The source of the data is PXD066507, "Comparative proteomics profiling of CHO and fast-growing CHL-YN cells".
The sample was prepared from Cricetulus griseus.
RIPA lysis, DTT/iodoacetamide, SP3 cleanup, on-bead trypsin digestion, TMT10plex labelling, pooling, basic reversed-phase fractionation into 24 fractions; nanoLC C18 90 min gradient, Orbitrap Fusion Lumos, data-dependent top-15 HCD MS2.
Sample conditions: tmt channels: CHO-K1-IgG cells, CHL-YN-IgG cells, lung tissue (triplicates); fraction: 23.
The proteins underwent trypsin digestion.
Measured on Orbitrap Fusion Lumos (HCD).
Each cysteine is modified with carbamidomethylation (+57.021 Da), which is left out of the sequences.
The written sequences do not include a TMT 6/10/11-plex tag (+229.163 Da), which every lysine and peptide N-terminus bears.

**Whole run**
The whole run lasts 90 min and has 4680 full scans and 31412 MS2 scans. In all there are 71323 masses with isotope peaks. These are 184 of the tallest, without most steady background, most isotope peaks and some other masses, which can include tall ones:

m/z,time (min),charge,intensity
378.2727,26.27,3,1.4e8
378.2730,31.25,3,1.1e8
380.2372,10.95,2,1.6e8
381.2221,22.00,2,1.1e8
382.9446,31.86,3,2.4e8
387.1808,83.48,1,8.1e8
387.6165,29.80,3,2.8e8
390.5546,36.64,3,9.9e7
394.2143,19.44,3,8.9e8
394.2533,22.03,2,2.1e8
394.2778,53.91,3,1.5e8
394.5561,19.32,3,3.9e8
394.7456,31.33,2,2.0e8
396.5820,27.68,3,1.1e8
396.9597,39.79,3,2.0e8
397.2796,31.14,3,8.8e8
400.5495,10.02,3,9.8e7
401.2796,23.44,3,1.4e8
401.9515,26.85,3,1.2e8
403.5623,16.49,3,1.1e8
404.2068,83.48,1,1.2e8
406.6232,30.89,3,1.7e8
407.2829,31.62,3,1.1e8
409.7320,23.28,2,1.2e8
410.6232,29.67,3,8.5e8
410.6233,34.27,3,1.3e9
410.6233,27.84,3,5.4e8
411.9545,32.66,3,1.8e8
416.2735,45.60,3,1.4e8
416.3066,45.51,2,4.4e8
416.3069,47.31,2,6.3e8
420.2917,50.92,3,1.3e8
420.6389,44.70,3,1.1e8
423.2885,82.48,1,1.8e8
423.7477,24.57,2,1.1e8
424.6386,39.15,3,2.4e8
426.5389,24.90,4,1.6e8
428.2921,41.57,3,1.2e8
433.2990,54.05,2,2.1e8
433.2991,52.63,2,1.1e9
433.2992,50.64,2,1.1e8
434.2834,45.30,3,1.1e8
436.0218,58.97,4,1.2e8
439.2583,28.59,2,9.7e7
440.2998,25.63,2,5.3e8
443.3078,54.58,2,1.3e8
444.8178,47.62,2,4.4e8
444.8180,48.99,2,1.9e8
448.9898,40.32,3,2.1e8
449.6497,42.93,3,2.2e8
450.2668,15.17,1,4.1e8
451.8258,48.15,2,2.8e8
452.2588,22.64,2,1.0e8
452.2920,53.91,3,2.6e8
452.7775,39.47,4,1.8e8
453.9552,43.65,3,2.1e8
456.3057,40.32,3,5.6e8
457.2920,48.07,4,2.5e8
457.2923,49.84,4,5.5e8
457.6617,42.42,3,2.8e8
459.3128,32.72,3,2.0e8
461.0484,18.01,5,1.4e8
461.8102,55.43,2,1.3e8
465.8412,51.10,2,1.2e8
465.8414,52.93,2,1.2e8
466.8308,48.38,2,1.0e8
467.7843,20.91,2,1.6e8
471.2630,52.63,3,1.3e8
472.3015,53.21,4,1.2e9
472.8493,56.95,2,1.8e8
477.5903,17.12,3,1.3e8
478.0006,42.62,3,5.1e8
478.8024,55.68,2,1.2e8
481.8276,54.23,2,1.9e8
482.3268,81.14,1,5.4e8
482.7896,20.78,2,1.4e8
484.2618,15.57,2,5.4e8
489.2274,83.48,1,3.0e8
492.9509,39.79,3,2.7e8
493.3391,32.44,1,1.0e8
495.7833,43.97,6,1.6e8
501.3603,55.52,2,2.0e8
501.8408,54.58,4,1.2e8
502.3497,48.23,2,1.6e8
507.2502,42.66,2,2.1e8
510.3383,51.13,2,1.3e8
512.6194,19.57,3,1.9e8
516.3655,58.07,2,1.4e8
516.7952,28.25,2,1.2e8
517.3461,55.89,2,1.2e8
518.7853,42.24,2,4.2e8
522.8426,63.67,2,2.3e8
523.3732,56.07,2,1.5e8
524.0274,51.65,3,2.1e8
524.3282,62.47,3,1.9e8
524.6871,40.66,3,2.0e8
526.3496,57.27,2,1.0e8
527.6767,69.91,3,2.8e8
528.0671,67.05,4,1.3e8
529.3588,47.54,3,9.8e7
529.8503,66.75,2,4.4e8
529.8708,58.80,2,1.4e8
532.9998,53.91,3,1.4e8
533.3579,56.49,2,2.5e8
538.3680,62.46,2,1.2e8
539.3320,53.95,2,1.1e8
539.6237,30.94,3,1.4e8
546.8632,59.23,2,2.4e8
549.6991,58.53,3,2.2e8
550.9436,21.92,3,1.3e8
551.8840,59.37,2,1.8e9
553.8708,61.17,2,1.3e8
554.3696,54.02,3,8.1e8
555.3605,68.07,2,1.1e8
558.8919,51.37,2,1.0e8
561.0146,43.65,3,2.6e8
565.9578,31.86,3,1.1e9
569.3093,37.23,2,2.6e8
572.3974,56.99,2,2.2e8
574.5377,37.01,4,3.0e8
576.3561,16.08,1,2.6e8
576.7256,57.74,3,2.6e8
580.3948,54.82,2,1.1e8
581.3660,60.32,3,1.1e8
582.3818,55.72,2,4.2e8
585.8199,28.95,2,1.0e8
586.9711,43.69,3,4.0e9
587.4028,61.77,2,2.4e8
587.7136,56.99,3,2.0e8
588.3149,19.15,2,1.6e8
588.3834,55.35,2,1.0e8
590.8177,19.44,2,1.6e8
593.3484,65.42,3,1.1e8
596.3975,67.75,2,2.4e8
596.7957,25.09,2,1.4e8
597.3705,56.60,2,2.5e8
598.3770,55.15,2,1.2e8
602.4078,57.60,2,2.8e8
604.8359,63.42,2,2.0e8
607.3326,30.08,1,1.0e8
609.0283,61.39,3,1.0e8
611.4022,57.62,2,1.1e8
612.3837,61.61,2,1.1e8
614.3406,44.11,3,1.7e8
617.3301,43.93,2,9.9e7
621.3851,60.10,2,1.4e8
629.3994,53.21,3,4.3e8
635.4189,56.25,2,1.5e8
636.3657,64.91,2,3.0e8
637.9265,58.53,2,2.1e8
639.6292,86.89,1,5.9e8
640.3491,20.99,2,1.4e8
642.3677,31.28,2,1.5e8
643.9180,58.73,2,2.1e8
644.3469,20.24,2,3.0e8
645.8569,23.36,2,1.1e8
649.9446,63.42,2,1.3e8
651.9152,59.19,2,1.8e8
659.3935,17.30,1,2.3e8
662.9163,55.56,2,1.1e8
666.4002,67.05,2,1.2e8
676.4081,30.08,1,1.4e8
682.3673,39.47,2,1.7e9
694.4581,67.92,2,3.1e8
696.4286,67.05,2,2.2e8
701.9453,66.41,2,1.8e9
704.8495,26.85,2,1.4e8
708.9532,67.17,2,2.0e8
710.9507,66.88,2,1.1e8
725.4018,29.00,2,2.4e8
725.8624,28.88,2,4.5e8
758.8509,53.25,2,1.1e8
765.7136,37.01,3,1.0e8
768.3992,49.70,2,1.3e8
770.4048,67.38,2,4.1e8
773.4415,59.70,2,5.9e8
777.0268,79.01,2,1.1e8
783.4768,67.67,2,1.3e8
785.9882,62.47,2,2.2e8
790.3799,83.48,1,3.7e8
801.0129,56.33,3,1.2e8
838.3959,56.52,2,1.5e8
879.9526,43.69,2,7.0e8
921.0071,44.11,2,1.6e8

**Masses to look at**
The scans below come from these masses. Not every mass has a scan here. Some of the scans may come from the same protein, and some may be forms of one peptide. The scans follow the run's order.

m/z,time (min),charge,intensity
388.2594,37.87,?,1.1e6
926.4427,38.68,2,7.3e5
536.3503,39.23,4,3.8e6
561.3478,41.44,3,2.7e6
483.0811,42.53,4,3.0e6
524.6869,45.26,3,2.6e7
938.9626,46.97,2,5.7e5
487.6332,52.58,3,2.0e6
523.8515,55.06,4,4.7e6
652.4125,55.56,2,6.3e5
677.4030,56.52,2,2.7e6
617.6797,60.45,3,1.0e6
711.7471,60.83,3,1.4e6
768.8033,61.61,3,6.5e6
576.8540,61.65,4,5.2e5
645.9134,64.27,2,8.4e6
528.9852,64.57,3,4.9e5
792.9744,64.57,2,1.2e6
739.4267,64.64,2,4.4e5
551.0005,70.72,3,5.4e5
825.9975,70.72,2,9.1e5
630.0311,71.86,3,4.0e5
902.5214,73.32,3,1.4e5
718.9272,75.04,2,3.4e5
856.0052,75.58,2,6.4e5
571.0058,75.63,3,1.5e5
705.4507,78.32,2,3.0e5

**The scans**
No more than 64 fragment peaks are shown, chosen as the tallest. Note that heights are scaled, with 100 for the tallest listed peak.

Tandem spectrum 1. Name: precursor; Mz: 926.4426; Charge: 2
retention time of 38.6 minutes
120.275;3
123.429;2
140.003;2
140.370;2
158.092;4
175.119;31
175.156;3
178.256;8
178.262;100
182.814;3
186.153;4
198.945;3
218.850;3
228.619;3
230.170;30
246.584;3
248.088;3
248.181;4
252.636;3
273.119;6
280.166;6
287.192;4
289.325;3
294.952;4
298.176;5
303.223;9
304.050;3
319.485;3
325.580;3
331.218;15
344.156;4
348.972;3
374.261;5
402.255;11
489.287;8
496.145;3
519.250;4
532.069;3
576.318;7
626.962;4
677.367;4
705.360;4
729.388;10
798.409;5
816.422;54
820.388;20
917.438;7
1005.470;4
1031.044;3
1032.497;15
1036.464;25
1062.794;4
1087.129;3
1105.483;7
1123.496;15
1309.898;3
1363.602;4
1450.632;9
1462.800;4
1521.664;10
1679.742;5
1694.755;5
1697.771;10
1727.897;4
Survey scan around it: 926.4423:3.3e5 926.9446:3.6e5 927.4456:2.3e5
Peak assignments: 175.119 y1; 519.250 y5; 729.388 y7; 816.422 y8; 1032.497 y10; 1363.602 y13; 1450.632 y14; 1521.664 y15; 331.218 b1; 402.255 b2; 489.287 b3; 576.318 b4; 705.360 b5; 820.388 b6; 1036.464 b8; 1123.496 b9; 158.092 y1-NH3; 273.119 y2-NH3; 344.156 y3-NH3; 798.409 y8-H2O; 1105.483 b9-H2O; 303.223 a1; 374.261 a2; 677.367 a5; 917.438 precursor-H2O++; 280.166 internal SPL-H2O; 298.176 internal SPL; 230.170 cleaved tag
Best match: TASSEDTDSPLSAADR, 99%
From: Histidine protein methyltransferase 1 homolog (Mettl18, G3HYM4)

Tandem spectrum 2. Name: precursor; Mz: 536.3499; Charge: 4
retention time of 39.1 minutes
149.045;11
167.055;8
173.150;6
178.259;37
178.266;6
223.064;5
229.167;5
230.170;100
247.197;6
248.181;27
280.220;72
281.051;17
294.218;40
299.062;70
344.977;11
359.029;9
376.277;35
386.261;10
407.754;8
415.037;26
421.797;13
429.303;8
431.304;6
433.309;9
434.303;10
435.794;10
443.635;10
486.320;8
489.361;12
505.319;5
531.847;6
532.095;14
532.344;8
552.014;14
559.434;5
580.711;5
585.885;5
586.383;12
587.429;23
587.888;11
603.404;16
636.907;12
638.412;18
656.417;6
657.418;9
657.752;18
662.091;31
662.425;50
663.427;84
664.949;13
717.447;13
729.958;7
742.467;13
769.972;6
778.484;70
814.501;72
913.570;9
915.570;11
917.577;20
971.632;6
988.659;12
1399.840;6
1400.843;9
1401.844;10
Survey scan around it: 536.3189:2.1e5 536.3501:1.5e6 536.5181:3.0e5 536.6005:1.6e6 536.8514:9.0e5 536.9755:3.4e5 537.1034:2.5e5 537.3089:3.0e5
Peak assignments: 376.277 y1; 489.361 y2; 603.404 y3; 717.447 y4; 814.501 y5; 407.754 y5++; 586.383 y6++; 636.907 y7++; 729.958 y9++; 778.484 y10++; 587.429 b1; 294.218 b1++; 386.261 b3++; 435.794 b4++; 971.632 b5; 486.320 b5++; 664.949 b6++; 443.635 b6+++; 552.014 b9+++; 769.972 y10-NH3++; 559.434 a1; 531.847 precursor-H2O++++; 532.095 precursor-NH3++++; 742.467 internal PSVTK; 230.170 cleaved tag; 532.344 precursor-NH3++++ iso1
Best match: KPSVTKPNNIK, 99%
From: DNA polymerase (H671_xg20590, A0A061HZJ2)

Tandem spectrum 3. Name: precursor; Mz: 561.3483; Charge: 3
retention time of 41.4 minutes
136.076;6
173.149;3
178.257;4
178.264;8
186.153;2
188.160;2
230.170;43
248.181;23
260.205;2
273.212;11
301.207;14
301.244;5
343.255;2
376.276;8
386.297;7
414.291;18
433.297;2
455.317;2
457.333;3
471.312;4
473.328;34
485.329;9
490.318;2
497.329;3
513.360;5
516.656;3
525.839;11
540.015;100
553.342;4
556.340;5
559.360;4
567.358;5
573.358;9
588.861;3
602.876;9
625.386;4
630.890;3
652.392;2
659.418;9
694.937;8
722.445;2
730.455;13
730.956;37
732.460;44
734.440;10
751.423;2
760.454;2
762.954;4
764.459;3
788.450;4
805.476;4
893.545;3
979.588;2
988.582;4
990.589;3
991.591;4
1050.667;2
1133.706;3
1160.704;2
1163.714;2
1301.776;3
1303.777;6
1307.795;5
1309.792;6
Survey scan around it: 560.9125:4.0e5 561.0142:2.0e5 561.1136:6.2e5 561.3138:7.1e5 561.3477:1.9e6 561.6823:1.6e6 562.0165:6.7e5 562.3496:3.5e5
Peak assignments: 376.276 y1; 473.328 y2; 497.329 y4++; 1050.667 y5; 525.839 y5++; 301.207 b1; 414.291 b2; 485.329 b3; 455.317 y2-H2O; 1133.706 y6-CH4SO; 625.386 b5-CH4SO; 788.450 b6-CH4SO; 273.212 a1; 386.297 a2; 457.333 a3; 540.015 precursor-CH4SO+++; 136.076 Imm-Y; 230.170 cleaved tag
Best match: ALAM[Oxidation]GYKPK, 99%
From: Trifunctional enzyme subunit beta, mitochondrial (Hadhb, A0A8C2MCX5)

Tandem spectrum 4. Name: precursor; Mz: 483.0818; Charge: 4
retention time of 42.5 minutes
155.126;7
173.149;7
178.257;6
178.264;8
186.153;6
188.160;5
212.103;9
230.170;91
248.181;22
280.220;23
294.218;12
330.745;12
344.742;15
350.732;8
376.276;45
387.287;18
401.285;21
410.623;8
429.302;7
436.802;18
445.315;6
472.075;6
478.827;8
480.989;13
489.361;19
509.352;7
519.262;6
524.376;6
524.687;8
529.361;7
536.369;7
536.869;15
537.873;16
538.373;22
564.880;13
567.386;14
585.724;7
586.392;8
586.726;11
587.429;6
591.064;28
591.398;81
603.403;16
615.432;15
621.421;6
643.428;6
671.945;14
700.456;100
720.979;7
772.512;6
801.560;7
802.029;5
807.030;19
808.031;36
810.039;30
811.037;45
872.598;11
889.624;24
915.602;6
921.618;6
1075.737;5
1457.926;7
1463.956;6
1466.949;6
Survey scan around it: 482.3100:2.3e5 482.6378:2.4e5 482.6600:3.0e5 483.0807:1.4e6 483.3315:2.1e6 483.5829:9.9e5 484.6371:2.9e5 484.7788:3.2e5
Peak assignments: 376.276 y1; 489.361 y2; 603.403 y3; 700.456 y4; 350.732 y4++; 529.361 y5++; 564.880 y6++; 621.421 y7++; 671.945 y8++; 587.429 b1; 294.218 b1++; 344.742 b2++; 801.560 b3; 401.285 b3++; 872.598 b4; 436.802 b4++; 615.432 b5++; 410.623 b5+++; 720.979 b7++; 480.989 b7+++; 478.827 precursor-NH3++++; 230.170 cleaved tag
Best match: KTLAKPNIK, 99%
From: Trifunctional enzyme subunit beta, mitochondrial (Hadhb, A0A8C2MCX5)

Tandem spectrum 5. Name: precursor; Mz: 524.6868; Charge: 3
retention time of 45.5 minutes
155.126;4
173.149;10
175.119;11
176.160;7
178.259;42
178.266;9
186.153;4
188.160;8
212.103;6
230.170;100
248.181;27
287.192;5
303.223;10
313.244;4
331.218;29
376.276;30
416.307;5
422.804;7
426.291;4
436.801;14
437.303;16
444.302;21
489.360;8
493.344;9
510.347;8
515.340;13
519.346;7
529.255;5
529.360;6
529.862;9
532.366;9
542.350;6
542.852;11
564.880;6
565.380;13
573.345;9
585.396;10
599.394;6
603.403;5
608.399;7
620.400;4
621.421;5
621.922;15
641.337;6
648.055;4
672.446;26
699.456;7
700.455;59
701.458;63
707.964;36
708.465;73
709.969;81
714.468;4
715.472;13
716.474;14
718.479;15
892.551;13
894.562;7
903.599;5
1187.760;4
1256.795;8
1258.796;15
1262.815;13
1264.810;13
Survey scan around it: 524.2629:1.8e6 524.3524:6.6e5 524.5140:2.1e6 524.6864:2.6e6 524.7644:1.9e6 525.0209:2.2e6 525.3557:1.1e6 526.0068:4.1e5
Relative to scan 4, this peptide measures about 357.26 Da lighter. Recurring here: scan 4's y1, y2, y3, y4, y5++, y6++ and y7++. Moved by the same mass, divided by the ion's charge: that scan's b3 to 444.302 (b2 here), b4 to 515.340 (b3 here), b5++ to 436.801 (b4++ here), b7++ to 542.350 (b6++ here).
Peak assignments: 376.276 y1; 489.360 y2; 603.403 y3; 700.455 y4; 529.360 y5++; 564.880 y6++; 621.421 y7++; 331.218 b1; 444.302 b2; 515.340 b3; 436.801 b4++; 542.350 b6++; 585.396 y3-H2O; 426.291 b2-H2O; 303.223 a1; 416.307 a2; 230.170 cleaved tag
Best match: TLAKPNIK, 99%
From: Trifunctional enzyme subunit beta, mitochondrial (Hadhb, A0A8C2MCX5)

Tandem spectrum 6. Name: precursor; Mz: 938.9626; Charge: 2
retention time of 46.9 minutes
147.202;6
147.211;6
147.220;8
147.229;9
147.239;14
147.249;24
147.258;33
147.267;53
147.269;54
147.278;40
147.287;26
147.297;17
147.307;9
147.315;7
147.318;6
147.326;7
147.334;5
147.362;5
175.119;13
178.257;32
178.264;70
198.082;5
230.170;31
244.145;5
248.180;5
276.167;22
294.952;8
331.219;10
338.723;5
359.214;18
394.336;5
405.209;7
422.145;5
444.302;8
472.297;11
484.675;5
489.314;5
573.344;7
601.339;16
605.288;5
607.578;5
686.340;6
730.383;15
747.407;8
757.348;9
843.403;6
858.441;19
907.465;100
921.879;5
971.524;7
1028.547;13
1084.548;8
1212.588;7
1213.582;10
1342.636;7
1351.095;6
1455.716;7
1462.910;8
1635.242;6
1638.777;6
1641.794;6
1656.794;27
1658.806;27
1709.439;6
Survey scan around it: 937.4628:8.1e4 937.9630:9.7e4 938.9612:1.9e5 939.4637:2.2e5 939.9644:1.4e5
Peak assignments: 175.119 y1; 276.167 y2; 405.209 y3; 605.288 y5; 359.214 b1; 472.297 b2; 601.339 b3; 730.383 b4; 858.441 b5; 971.524 b6; 1028.547 b7; 1212.588 y11-CH4SO; 331.219 a1; 444.302 a2; 573.344 a3; 230.170 cleaved tag; 1213.582 y11-CH4SO iso1
Best match: ELEEQLGPM[Oxidation]AEETR, 99%
From: Apolipoprotein E (LOC113837959, A0A061HVZ9)

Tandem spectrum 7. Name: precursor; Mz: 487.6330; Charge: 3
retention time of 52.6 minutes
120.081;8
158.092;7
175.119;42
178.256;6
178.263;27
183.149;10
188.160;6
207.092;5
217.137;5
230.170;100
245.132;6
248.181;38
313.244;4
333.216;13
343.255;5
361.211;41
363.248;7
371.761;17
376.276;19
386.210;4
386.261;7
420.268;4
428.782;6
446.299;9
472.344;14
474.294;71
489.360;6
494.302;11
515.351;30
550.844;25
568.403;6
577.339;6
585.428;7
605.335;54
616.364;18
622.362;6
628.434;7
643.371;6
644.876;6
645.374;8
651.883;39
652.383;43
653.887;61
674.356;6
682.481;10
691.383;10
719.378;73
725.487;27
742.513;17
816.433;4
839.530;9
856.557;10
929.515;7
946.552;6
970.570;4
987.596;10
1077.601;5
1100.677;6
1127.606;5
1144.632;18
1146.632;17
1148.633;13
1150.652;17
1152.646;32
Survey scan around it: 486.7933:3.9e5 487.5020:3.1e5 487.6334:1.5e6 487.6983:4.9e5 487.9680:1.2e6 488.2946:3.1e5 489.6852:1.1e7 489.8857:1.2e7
Peak assignments: 175.119 y1; 742.513 y4; 371.761 y4++; 856.557 y5; 428.782 y5++; 987.596 y6; 494.302 y6++; 1100.677 y7; 550.844 y7++; 361.211 b1; 474.294 b2; 605.335 b3; 719.378 b4; 816.433 b5; 929.515 b6; 158.092 y1-NH3; 515.351 y2-NH3; 628.434 y3-NH3; 725.487 y4-NH3; 363.248 y4-NH3++; 839.530 y5-NH3; 420.268 y5-NH3++; 970.570 y6-NH3; 333.216 a1; 446.299 a2; 577.339 a3; 691.383 a4; 217.137 internal LM-CO; 245.132 internal LM; 568.403 internal PIK; 230.170 cleaved tag
Best match: MLMNPIKR, 99%
From: NADH-ubiquinone oxidoreductase chain 5 (ND5, C9VZQ4)

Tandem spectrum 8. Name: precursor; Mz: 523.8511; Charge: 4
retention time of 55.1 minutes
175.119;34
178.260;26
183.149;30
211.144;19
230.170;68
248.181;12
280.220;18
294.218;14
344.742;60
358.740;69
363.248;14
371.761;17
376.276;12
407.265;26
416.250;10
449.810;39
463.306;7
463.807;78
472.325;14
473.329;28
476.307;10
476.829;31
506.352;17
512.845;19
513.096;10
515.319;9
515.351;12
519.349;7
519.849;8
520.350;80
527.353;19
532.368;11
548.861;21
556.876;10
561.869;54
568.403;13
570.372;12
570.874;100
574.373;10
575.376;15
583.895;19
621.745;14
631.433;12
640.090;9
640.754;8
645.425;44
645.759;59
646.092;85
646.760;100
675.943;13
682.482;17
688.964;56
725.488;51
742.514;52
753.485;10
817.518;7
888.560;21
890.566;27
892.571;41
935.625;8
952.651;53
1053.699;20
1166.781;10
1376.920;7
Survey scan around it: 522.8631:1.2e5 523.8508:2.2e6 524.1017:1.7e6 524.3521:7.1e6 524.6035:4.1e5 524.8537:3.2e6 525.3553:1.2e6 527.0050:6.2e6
Peak assignments: 175.119 y1; 742.514 y4; 371.761 y4++; 952.651 y6; 476.829 y6++; 1053.699 y7; 527.353 y7++; 1166.781 y8; 583.895 y8++; 1376.920 y10; 688.964 y10++; 753.485 y11++; 294.218 b1++; 358.740 b2++; 407.265 b3++; 463.807 b4++; 520.350 b5++; 570.874 b6++; 675.943 b8++; 640.090 b11+++; 515.351 y2-NH3; 725.488 y4-NH3; 363.248 y4-NH3++; 935.625 y6-NH3; 575.376 y8-NH3++; 631.433 y9-H2O++; 561.869 b6-H2O++; 519.349 precursor-H2O++++; 183.149 internal PL-CO; 211.144 internal PL; 568.403 internal PIK; 230.170 cleaved tag
Best match: KEPLLTPIPIKR, 99%
From: DNA polymerase (H671_xg20590, A0A061HZJ2)

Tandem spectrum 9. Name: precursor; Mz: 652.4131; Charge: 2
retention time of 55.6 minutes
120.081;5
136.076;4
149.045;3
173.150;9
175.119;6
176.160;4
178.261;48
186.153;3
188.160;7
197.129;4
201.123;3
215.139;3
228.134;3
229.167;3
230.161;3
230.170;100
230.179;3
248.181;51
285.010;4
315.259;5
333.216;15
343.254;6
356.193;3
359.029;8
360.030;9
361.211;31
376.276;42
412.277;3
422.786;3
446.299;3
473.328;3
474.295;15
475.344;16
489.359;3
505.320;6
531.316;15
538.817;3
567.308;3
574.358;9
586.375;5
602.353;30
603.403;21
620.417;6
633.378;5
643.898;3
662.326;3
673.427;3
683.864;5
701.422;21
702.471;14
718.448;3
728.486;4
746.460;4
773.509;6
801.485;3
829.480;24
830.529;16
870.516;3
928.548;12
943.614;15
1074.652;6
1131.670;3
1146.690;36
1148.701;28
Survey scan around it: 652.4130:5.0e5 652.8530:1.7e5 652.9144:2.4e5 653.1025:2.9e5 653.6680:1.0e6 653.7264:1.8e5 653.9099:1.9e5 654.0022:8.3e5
Peak assignments: 376.276 y1; 475.344 y2; 603.403 y3; 702.471 y4; 773.509 y5; 830.529 y6; 943.614 y7; 361.211 b1; 474.295 b2; 531.316 b3; 602.353 b4; 701.422 b5; 829.480 b6; 928.548 b7; 586.375 y3-NH3; 333.216 a1; 446.299 a2; 574.358 a4; 673.427 a5; 801.485 a6; 643.898 precursor-NH3++; 228.134 internal VQ; 356.193 internal GAVQ; 230.170 cleaved tag
Best match: MLGAVQVK, 99%
From: Syntaxin-binding protein 6 (Stxbp6, A0A8C2M9F6)

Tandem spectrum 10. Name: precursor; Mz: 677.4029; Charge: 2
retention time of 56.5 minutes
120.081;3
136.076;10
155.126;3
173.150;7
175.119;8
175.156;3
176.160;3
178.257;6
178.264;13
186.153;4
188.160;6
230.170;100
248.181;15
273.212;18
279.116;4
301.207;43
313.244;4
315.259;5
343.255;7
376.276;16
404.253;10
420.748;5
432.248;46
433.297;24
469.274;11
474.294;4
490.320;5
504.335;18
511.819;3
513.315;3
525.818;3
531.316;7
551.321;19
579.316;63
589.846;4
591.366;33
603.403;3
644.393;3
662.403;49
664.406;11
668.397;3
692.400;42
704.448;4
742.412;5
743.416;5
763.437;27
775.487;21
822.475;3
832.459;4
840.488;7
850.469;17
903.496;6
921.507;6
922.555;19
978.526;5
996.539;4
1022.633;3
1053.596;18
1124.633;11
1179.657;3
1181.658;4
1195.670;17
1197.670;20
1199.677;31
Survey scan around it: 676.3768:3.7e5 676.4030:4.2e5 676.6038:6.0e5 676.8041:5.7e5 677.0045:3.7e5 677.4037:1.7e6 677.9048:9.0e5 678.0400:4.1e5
Peak assignments: 376.276 y1; 433.297 y2; 504.335 y3; 591.366 y4; 662.403 y5; 775.487 y6; 922.555 y7; 1053.596 y8; 301.207 b1; 432.248 b2; 579.316 b3; 692.400 b4; 763.437 b5; 850.469 b6; 921.507 b7; 978.526 b8; 644.393 y5-H2O; 832.459 b6-H2O; 903.496 b7-H2O; 273.212 a1; 404.253 a2; 551.321 a3; 664.406 a4; 822.475 a6; 668.397 precursor-H2O++; 279.116 internal MF; 120.081 Imm-F; 230.170 cleaved tag
Best match: AMFIASAGK, 99%
From: DNA polymerase (H671_xg20590, A0A061HZJ2)

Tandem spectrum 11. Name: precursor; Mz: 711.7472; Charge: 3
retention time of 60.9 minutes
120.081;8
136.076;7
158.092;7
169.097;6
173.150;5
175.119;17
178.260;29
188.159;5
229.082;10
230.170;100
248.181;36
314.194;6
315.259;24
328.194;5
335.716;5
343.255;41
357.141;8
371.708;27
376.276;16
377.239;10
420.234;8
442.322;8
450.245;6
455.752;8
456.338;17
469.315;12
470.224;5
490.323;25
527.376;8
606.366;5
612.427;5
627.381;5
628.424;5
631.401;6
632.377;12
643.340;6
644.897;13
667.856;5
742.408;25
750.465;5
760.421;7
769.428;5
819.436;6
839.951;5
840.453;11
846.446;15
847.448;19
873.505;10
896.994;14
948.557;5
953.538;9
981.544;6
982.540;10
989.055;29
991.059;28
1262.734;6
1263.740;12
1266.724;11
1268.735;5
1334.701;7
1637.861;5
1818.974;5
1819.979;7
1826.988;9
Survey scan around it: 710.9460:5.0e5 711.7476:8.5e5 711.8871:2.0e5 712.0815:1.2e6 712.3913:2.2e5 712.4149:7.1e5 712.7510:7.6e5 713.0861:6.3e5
Peak assignments: 175.119 y1; 450.245 y3; 846.446 y7; 343.255 b1; 456.338 b2; 760.421 b5; 873.505 b6; 158.092 y1-NH3; 742.408 b5-H2O; 315.259 a1; 120.081 Imm-F; 230.170 cleaved tag
Best match: LISGCIGKPLGEQFR, 99%
From: Exportin-5 (Xpo5, G3HYU7)

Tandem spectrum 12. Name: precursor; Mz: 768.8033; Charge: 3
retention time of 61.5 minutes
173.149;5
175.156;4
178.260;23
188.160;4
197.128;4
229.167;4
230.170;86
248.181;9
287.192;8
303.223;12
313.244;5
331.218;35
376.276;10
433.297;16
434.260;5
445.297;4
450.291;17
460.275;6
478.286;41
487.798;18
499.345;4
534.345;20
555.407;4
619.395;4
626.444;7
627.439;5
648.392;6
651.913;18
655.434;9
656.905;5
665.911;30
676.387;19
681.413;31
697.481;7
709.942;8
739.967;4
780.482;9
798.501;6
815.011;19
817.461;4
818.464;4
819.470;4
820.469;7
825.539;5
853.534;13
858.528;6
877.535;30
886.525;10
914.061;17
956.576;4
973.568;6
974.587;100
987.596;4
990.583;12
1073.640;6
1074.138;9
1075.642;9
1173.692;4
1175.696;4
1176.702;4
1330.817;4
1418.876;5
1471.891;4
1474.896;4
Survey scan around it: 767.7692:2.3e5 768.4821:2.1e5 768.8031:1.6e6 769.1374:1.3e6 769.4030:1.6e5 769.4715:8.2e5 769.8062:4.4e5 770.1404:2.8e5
Peak assignments: 376.276 y1; 433.297 y2; 534.345 y3; 681.413 y4; 780.482 y5; 877.535 y6; 974.587 y7; 487.798 y7++; 1418.876 y9; 709.942 y9++; 815.011 y11++; 914.061 y13++; 987.596 y14++; 331.218 b1; 478.286 b2; 676.387 b4; 886.525 b6; 1330.817 b8; 665.911 b8++; 956.576 y7-H2O; 460.275 b2-H2O; 656.905 b8-H2O++; 303.223 a1; 450.291 a2; 648.392 a4; 858.528 a6; 197.128 internal PV; 445.297 internal SK; 655.434 internal PISK; 853.534 internal PTPISK; 230.170 cleaved tag
Best match: TFPTPISKPPVFTGK, 99%
From: Dihydrolipoamide acetyltransferase component of pyruvate dehydrogenase complex (LOC100759869, A0A9J7F613)

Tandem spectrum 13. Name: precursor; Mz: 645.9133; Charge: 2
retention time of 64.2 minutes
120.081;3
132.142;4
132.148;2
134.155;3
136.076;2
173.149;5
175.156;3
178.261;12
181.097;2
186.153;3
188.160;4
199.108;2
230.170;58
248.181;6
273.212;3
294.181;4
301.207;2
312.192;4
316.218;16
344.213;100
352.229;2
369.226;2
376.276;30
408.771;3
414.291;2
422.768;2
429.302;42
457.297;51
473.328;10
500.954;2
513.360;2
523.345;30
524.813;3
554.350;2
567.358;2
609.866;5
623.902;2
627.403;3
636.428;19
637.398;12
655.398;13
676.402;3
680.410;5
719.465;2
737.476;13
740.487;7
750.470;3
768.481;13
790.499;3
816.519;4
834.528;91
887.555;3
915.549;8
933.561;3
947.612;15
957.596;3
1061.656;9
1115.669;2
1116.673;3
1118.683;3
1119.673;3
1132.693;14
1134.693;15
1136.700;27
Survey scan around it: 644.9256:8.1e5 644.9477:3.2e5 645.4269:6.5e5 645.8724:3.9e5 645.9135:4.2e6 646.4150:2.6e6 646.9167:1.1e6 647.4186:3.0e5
Peak assignments: 376.276 y1; 523.345 y2; 636.428 y3; 737.476 y4; 834.528 y5; 947.612 y6; 344.213 b1; 457.297 b2; 554.350 b3; 655.398 b4; 768.481 b5; 915.549 b6; 719.465 y4-H2O; 816.519 y5-H2O; 750.470 b5-H2O; 316.218 a1; 429.302 a2; 627.403 a4; 740.487 a5; 887.555 a6; 637.398 precursor-NH3++; 181.097 internal PT-H2O; 199.108 internal PT; 294.181 internal LPT-H2O; 312.192 internal LPT; 120.081 Imm-F; 230.170 cleaved tag
Best match: NLPTLFK, 99%
From: Exportin-5 (Xpo5, G3HYU7)

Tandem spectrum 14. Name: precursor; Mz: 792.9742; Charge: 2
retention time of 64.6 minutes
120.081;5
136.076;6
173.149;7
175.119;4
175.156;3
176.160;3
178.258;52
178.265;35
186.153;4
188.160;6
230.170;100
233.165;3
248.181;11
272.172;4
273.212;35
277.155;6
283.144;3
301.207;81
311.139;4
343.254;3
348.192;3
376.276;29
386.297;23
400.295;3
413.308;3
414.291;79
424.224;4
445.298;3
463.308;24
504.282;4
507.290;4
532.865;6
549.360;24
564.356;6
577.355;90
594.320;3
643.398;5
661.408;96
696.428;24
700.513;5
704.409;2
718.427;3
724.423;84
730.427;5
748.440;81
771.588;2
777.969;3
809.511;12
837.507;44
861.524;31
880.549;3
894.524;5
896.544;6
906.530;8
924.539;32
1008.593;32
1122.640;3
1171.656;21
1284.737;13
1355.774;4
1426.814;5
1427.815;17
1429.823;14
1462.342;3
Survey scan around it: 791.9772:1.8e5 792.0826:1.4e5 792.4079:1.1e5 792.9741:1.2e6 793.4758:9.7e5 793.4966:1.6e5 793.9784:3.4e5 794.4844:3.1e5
Peak assignments: 376.276 y1; 463.308 y2; 564.356 y3; 661.408 y4; 748.440 y5; 861.524 y6; 1008.593 y7; 1171.656 y8; 1284.737 y9; 301.207 b1; 414.291 b2; 577.355 b3; 724.423 b4; 837.507 b5; 924.539 b6; 1122.640 b8; 445.298 y2-H2O; 643.398 y4-H2O; 730.427 y5-H2O; 906.530 b6-H2O; 273.212 a1; 386.297 a2; 549.360 a3; 696.428 a4; 809.511 a5; 896.544 a6; 277.155 internal LY; 283.144 internal YF-CO; 311.139 internal YF; 348.192 internal FIS; 424.224 internal LYF; 120.081 Imm-F; 136.076 Imm-Y; 230.170 cleaved tag
Best match: ALYFISPTSK, 99%
From: Syntaxin-binding protein 3 (Stxbp3, G3IK27)

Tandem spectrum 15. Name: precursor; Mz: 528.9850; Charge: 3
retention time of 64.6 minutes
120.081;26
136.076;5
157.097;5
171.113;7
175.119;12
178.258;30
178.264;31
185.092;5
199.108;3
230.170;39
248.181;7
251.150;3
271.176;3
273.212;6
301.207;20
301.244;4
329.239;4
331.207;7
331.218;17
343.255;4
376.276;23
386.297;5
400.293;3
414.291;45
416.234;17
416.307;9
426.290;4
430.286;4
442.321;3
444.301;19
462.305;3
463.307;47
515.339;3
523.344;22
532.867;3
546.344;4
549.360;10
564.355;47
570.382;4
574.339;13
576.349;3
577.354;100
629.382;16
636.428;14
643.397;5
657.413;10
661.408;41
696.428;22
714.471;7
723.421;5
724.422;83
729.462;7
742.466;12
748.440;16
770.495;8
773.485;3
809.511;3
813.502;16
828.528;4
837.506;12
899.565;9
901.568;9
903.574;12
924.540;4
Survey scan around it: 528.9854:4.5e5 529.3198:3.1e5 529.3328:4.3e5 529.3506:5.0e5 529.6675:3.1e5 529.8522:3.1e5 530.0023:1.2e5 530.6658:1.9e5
Same neutral mass as scan 14, at another charge and at about the same time. Shared peaks include that scan's b4, b5, b6, y1, y2, y3, y4 and y5.
Peak assignments: 376.276 y1; 463.307 y2; 564.355 y3; 661.408 y4; 331.207 y4++; 748.440 y5; 301.207 b1; 414.291 b2; 577.354 b3; 724.422 b4; 837.506 b5; 924.540 b6; 546.344 y3-H2O; 643.397 y4-H2O; 273.212 a1; 386.297 a2; 549.360 a3; 696.428 a4; 809.511 a5; 157.097 internal SP-CO; 171.113 internal PT-CO; 185.092 internal SP; 199.108 internal PT; 120.081 Imm-F; 136.076 Imm-Y; 230.170 cleaved tag
Best match: ALYFISPTSK, 99%
From: Syntaxin-binding protein 3 (Stxbp3, G3IK27)

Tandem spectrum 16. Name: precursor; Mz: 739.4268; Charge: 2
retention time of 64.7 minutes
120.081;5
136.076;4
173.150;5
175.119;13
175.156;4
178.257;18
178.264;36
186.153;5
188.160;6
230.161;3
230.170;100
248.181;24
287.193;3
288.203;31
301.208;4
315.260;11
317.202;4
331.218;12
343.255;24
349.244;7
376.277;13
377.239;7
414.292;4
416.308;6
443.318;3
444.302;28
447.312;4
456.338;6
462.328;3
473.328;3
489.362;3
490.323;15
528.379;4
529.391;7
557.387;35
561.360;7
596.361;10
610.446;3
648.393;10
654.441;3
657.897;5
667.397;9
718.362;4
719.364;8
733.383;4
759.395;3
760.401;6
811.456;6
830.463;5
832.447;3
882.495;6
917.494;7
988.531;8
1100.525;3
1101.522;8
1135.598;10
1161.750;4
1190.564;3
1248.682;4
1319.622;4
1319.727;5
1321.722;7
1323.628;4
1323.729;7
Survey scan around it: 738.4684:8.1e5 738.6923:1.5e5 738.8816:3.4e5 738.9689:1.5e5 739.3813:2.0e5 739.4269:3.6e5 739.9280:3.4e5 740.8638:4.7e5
Peak assignments: 596.361 y3; 667.397 y4; 830.463 y5; 917.494 y6; 988.531 y7; 1135.598 y8; 343.255 b1; 490.323 b2; 561.360 b3; 648.393 b4; 811.456 b5; 882.495 b6; 315.260 a1; 462.328 a2; 120.081 Imm-F; 136.076 Imm-Y; 230.170 cleaved tag
Best match: LFASYAGKY, 99%
From: DNA polymerase (H671_xg20590, A0A061HZJ2)

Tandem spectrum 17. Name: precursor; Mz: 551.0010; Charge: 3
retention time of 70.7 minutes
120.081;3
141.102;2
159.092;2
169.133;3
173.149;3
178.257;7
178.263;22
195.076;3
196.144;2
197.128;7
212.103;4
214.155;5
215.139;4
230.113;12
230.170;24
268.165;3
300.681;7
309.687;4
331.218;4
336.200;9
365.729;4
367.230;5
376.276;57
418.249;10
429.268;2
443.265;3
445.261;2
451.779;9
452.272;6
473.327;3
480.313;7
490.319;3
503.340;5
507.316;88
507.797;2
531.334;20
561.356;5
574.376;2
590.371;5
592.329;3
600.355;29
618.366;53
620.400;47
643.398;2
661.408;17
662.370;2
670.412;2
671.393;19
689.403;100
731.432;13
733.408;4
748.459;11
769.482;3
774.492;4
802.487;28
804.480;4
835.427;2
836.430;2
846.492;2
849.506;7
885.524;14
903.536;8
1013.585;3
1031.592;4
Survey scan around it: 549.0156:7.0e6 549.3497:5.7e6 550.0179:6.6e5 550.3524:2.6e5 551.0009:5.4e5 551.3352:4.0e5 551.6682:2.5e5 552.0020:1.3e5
Peak assignments: 376.276 y1; 507.316 y2; 620.400 y3; 748.459 y4; 849.506 y5; 331.218 b1; 418.249 b2; 531.334 b3; 618.366 b4; 689.403 b5; 802.487 b6; 903.536 b7; 1031.592 b8; 731.432 y4-NH3; 600.355 b4-H2O; 671.393 b5-H2O; 885.524 b7-H2O; 1013.585 b8-H2O; 503.340 a3; 590.371 a4; 661.408 a5; 774.492 a6; 197.128 internal LT-H2O; 212.103 internal TQ-H2O; 215.139 internal LT; 230.113 internal TQ; 230.170 cleaved tag
Best match: TSLSALTQLMK, 99%
From: Syntaxin-binding protein 3 (Stxbp3, G3IK27)

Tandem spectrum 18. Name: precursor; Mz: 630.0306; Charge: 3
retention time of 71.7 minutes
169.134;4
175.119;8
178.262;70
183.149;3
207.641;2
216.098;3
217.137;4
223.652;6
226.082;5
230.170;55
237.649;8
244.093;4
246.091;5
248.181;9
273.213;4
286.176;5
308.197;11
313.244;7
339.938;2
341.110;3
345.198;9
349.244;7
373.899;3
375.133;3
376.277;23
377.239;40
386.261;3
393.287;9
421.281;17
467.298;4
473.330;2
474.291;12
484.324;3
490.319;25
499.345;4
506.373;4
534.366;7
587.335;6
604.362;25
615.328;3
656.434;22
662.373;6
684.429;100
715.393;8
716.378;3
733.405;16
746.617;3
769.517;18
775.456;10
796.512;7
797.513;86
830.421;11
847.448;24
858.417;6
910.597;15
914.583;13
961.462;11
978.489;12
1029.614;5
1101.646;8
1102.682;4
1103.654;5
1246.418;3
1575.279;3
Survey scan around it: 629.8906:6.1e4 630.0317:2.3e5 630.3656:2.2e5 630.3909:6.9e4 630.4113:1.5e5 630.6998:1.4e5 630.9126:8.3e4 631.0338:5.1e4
Peak assignments: 376.277 y1; 490.319 y2; 604.362 y3; 733.405 y4; 847.448 y5; 978.489 y6; 377.239 b1; 474.291 b2; 684.429 b4; 797.513 b5; 910.597 b6; 587.335 y3-NH3; 715.393 y4-H2O; 716.378 y4-NH3; 830.421 y5-NH3; 961.462 y6-NH3; 349.244 a1; 656.434 a4; 769.517 a5; 216.098 internal NE-CO; 226.082 internal NE-H2O; 244.093 internal NE; 246.091 internal MN; 308.197 internal PPL; 375.133 internal MNE; 421.281 internal PPLI; 534.366 internal PPLII; 230.170 cleaved tag
Best match: FPPLIIMNENNK, 99%
From: NADH-ubiquinone oxidoreductase chain 5 (ND5, C9VZQ4)

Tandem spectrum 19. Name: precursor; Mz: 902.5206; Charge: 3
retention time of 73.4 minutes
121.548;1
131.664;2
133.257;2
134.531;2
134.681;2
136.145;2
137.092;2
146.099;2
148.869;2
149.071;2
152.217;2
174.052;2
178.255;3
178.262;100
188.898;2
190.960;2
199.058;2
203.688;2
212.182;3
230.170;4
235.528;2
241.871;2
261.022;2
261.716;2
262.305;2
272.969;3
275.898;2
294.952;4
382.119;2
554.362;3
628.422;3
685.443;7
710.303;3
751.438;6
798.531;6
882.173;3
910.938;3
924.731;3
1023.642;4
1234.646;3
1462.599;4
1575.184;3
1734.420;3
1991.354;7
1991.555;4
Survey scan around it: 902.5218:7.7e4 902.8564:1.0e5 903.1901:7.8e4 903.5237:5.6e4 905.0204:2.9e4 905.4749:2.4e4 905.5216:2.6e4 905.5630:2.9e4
Peak assignments: 751.438 y4; 628.422 b4; 685.443 b5; 798.531 b6; 1023.642 b8; 230.170 cleaved tag
Best match: TAILGLPQPLLEVNEHPMFK, 90%
From: Exportin-5 (Xpo5, G3HYU7)

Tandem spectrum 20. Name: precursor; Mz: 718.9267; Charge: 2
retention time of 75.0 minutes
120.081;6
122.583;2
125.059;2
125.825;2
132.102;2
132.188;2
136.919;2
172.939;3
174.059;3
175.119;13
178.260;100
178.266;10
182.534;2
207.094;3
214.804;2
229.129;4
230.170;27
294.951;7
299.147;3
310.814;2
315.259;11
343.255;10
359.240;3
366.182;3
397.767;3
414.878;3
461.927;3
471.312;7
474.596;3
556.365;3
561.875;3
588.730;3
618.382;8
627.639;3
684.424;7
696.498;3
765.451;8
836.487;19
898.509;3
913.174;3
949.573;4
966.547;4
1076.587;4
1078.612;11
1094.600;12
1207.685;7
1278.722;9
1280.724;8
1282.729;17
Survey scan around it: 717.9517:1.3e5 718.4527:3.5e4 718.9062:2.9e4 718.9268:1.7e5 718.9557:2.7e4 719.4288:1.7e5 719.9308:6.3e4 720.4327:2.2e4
Peak assignments: 175.119 y1; 359.240 y3; 966.547 y8; 1094.600 y9; 343.255 b1; 471.312 b2; 618.382 b3; 765.451 b4; 836.487 b5; 949.573 b6; 1078.612 b7; 229.129 y2-NH3; 1076.587 y9-H2O; 315.259 a1; 366.182 internal FFA; 120.081 Imm-F; 230.170 cleaved tag
Best match: IQFFAIEIAR, 99%
From: Putative UPF0368 protein Cxorf26 like protein (H671_xg20247, A0A061HUS1)

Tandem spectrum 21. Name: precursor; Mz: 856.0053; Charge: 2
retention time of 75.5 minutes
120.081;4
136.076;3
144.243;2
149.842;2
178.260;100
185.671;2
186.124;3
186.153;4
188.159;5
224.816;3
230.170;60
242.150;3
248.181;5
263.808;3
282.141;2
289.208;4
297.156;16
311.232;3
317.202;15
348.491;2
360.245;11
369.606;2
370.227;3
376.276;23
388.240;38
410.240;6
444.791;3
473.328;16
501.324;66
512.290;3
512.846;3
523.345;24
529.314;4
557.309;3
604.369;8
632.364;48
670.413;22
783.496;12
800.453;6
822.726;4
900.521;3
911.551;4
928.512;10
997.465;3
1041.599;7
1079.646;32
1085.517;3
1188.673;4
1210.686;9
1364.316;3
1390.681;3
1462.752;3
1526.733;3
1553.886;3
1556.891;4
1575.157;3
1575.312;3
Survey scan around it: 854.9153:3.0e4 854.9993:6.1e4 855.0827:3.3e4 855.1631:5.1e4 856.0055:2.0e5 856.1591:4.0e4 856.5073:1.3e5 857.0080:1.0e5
Peak assignments: 376.276 y1; 523.345 y2; 670.413 y3; 783.496 y4; 911.551 y5; 1079.646 y7; 1210.686 y8; 317.202 b1; 388.240 b2; 501.324 b3; 632.364 b4; 800.453 b6; 928.512 b7; 1041.599 b8; 1188.673 b9; 370.227 b2-H2O; 289.208 a1; 360.245 a2; 473.328 a3; 604.369 a4; 900.521 a7; 242.150 internal QL; 297.156 internal PAQ; 410.240 internal PAQL; 557.309 internal PAQLF; 120.081 Imm-F; 230.170 cleaved tag
Best match: SALMPAQLFFK, 99%
From: Phosphatidylinositol 3-kinase catalytic subunit type 3 (Pik3c3, A0A8C2QGI2)

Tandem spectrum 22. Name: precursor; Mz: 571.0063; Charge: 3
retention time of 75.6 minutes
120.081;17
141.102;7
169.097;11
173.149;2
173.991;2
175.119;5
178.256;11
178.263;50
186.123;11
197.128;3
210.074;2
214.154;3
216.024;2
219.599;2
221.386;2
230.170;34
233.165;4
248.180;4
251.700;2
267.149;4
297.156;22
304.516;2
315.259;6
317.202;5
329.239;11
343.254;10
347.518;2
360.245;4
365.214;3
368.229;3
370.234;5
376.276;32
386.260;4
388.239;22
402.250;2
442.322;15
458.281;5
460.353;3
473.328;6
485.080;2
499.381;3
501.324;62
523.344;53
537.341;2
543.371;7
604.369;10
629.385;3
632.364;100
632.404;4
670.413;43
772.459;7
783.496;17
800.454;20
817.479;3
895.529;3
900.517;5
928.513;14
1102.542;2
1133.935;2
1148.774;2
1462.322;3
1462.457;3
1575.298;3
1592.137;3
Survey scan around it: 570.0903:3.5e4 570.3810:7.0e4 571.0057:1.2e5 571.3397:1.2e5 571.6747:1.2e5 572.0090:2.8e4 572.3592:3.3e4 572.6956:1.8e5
Same neutral mass as scan 21, at another charge and at about the same time. Shared peaks include scan 21's b3, b4, b6, b7, y1, y2, y3 and y4.
Peak assignments: 376.276 y1; 523.344 y2; 670.413 y3; 783.496 y4; 317.202 b1; 388.239 b2; 501.324 b3; 632.364 b4; 800.454 b6; 928.513 b7; 360.245 a2; 473.328 a3; 604.369 a4; 772.459 a6; 900.517 a7; 141.102 internal PA-CO; 169.097 internal PA; 297.156 internal PAQ; 120.081 Imm-F; 230.170 cleaved tag
Best match: SALMPAQLFFK, 99%
From: Phosphatidylinositol 3-kinase catalytic subunit type 3 (Pik3c3, A0A8C2QGI2)

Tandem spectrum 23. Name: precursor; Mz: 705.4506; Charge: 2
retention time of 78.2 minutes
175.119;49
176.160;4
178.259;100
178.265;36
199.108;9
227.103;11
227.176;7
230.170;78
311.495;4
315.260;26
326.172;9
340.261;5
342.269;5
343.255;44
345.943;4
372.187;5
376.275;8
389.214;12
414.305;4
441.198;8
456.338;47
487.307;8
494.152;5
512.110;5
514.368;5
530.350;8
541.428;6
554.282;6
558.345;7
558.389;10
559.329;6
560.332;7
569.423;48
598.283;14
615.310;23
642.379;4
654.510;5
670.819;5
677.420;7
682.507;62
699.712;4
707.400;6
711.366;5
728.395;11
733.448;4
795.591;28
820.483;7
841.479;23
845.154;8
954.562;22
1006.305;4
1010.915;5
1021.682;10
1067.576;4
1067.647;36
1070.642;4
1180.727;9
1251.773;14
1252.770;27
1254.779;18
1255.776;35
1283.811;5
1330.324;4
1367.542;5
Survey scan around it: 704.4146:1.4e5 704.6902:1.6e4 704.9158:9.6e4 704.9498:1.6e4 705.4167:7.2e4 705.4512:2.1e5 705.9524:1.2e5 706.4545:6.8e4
Peak assignments: 175.119 y1; 389.214 y3; 615.310 y5; 728.395 y6; 841.479 y7; 954.562 y8; 1067.647 y9; 343.255 b1; 456.338 b2; 569.423 b3; 682.507 b4; 795.591 b5; 1021.682 b7; 372.187 y3-NH3; 598.283 y5-NH3; 711.366 y6-NH3; 315.260 a1; 541.428 a3; 654.510 a4; 199.108 internal PE-CO; 227.103 internal PE; 227.176 internal LL; 326.172 internal PEV; 340.261 internal LLL; 441.198 internal PEVD; 230.170 cleaved tag
Best match: LLLLLPEVDR, 99%
From: ASXL transcriptional regulator 3 (Asxl3, A0A8C2QD59)

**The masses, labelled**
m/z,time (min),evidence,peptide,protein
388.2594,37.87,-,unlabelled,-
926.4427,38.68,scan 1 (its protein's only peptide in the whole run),TASSEDTDSPLSAADR,Mettl18 (rests on one peptide)
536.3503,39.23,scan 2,KPSVTKPNNIK,DNA polymerase (A0A061HZJ2)
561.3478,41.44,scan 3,ALAM[Oxidation]GYKPK,Hadhb
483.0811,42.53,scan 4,KTLAKPNIK,Hadhb
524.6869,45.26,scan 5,TLAKPNIK,Hadhb
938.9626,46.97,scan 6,ELEEQLGPM[Oxidation]AEETR,Apolipoprotein E (A0A061HVZ9)
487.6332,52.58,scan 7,MLMNPIKR,ND5
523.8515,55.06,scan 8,KEPLLTPIPIKR,DNA polymerase (A0A061HZJ2)
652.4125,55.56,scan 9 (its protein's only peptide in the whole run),MLGAVQVK,Stxbp6 (rests on one peptide)
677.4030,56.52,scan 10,AMFIASAGK,DNA polymerase (A0A061HZJ2)
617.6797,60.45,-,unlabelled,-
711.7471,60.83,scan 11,LISGCIGKPLGEQFR,Xpo5
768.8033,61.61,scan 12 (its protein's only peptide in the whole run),TFPTPISKPPVFTGK,Dihydrolipoamide acetyltransferase component of pyruvate dehydrogenase complex (A0A9J7F613) (rests on one peptide)
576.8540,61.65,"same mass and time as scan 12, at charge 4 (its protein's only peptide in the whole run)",TFPTPISKPPVFTGK,Dihydrolipoamide acetyltransferase component of pyruvate dehydrogenase complex (A0A9J7F613) (rests on one peptide)
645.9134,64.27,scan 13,NLPTLFK,Xpo5
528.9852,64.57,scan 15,ALYFISPTSK,Stxbp3
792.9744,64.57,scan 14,ALYFISPTSK,Stxbp3
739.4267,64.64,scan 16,LFASYAGKY,DNA polymerase (A0A061HZJ2)
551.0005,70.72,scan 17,TSLSALTQLMK,Stxbp3
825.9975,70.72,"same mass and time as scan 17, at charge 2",TSLSALTQLMK,Stxbp3
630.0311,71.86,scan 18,FPPLIIMNENNK,ND5
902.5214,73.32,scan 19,TAILGLPQPLLEVNEHPMFK,Xpo5
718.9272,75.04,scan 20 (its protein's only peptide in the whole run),IQFFAIEIAR,Putative UPF0368 protein Cxorf26 like protein (A0A061HUS1) (rests on one peptide)
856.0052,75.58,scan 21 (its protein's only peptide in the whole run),SALMPAQLFFK,Pik3c3 (rests on one peptide)
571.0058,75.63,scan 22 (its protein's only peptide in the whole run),SALMPAQLFFK,Pik3c3 (rests on one peptide)
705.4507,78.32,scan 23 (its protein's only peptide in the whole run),LLLLLPEVDR,Asxl3 (rests on one peptide)

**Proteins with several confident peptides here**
- Scans 2, 8, 10 and 16: 4 peptides of DNA polymerase (H671_xg20590, A0A061HZJ2). These scans cover residues 177-196, 266-277 and 1506-1514 of its 1514 residues.
- Scans 3, 4 and 5: 3 peptides of Trifunctional enzyme subunit beta, mitochondrial (Hadhb, A0A8C2MCX5). These scans cover residues 45-53 and 327-335 of its 475 residues.
- Scans 7 and 18: 2 peptides of NADH-ubiquinone oxidoreductase chain 5 (ND5, C9VZQ4). These scans cover residues 436-455 of its 606 residues.
- Scans 11, 13 and 19: 3 peptides of Exportin-5 (Xpo5, G3HYU7). These scans cover residues 811-830, 1153-1167 and 1174-1180 of its 1204 residues.
- Scans 14, 15 and 17: 2 peptides of Syntaxin-binding protein 3 (Stxbp3, G3IK27). These scans cover residues 77-86 and 322-332 of its 593 residues.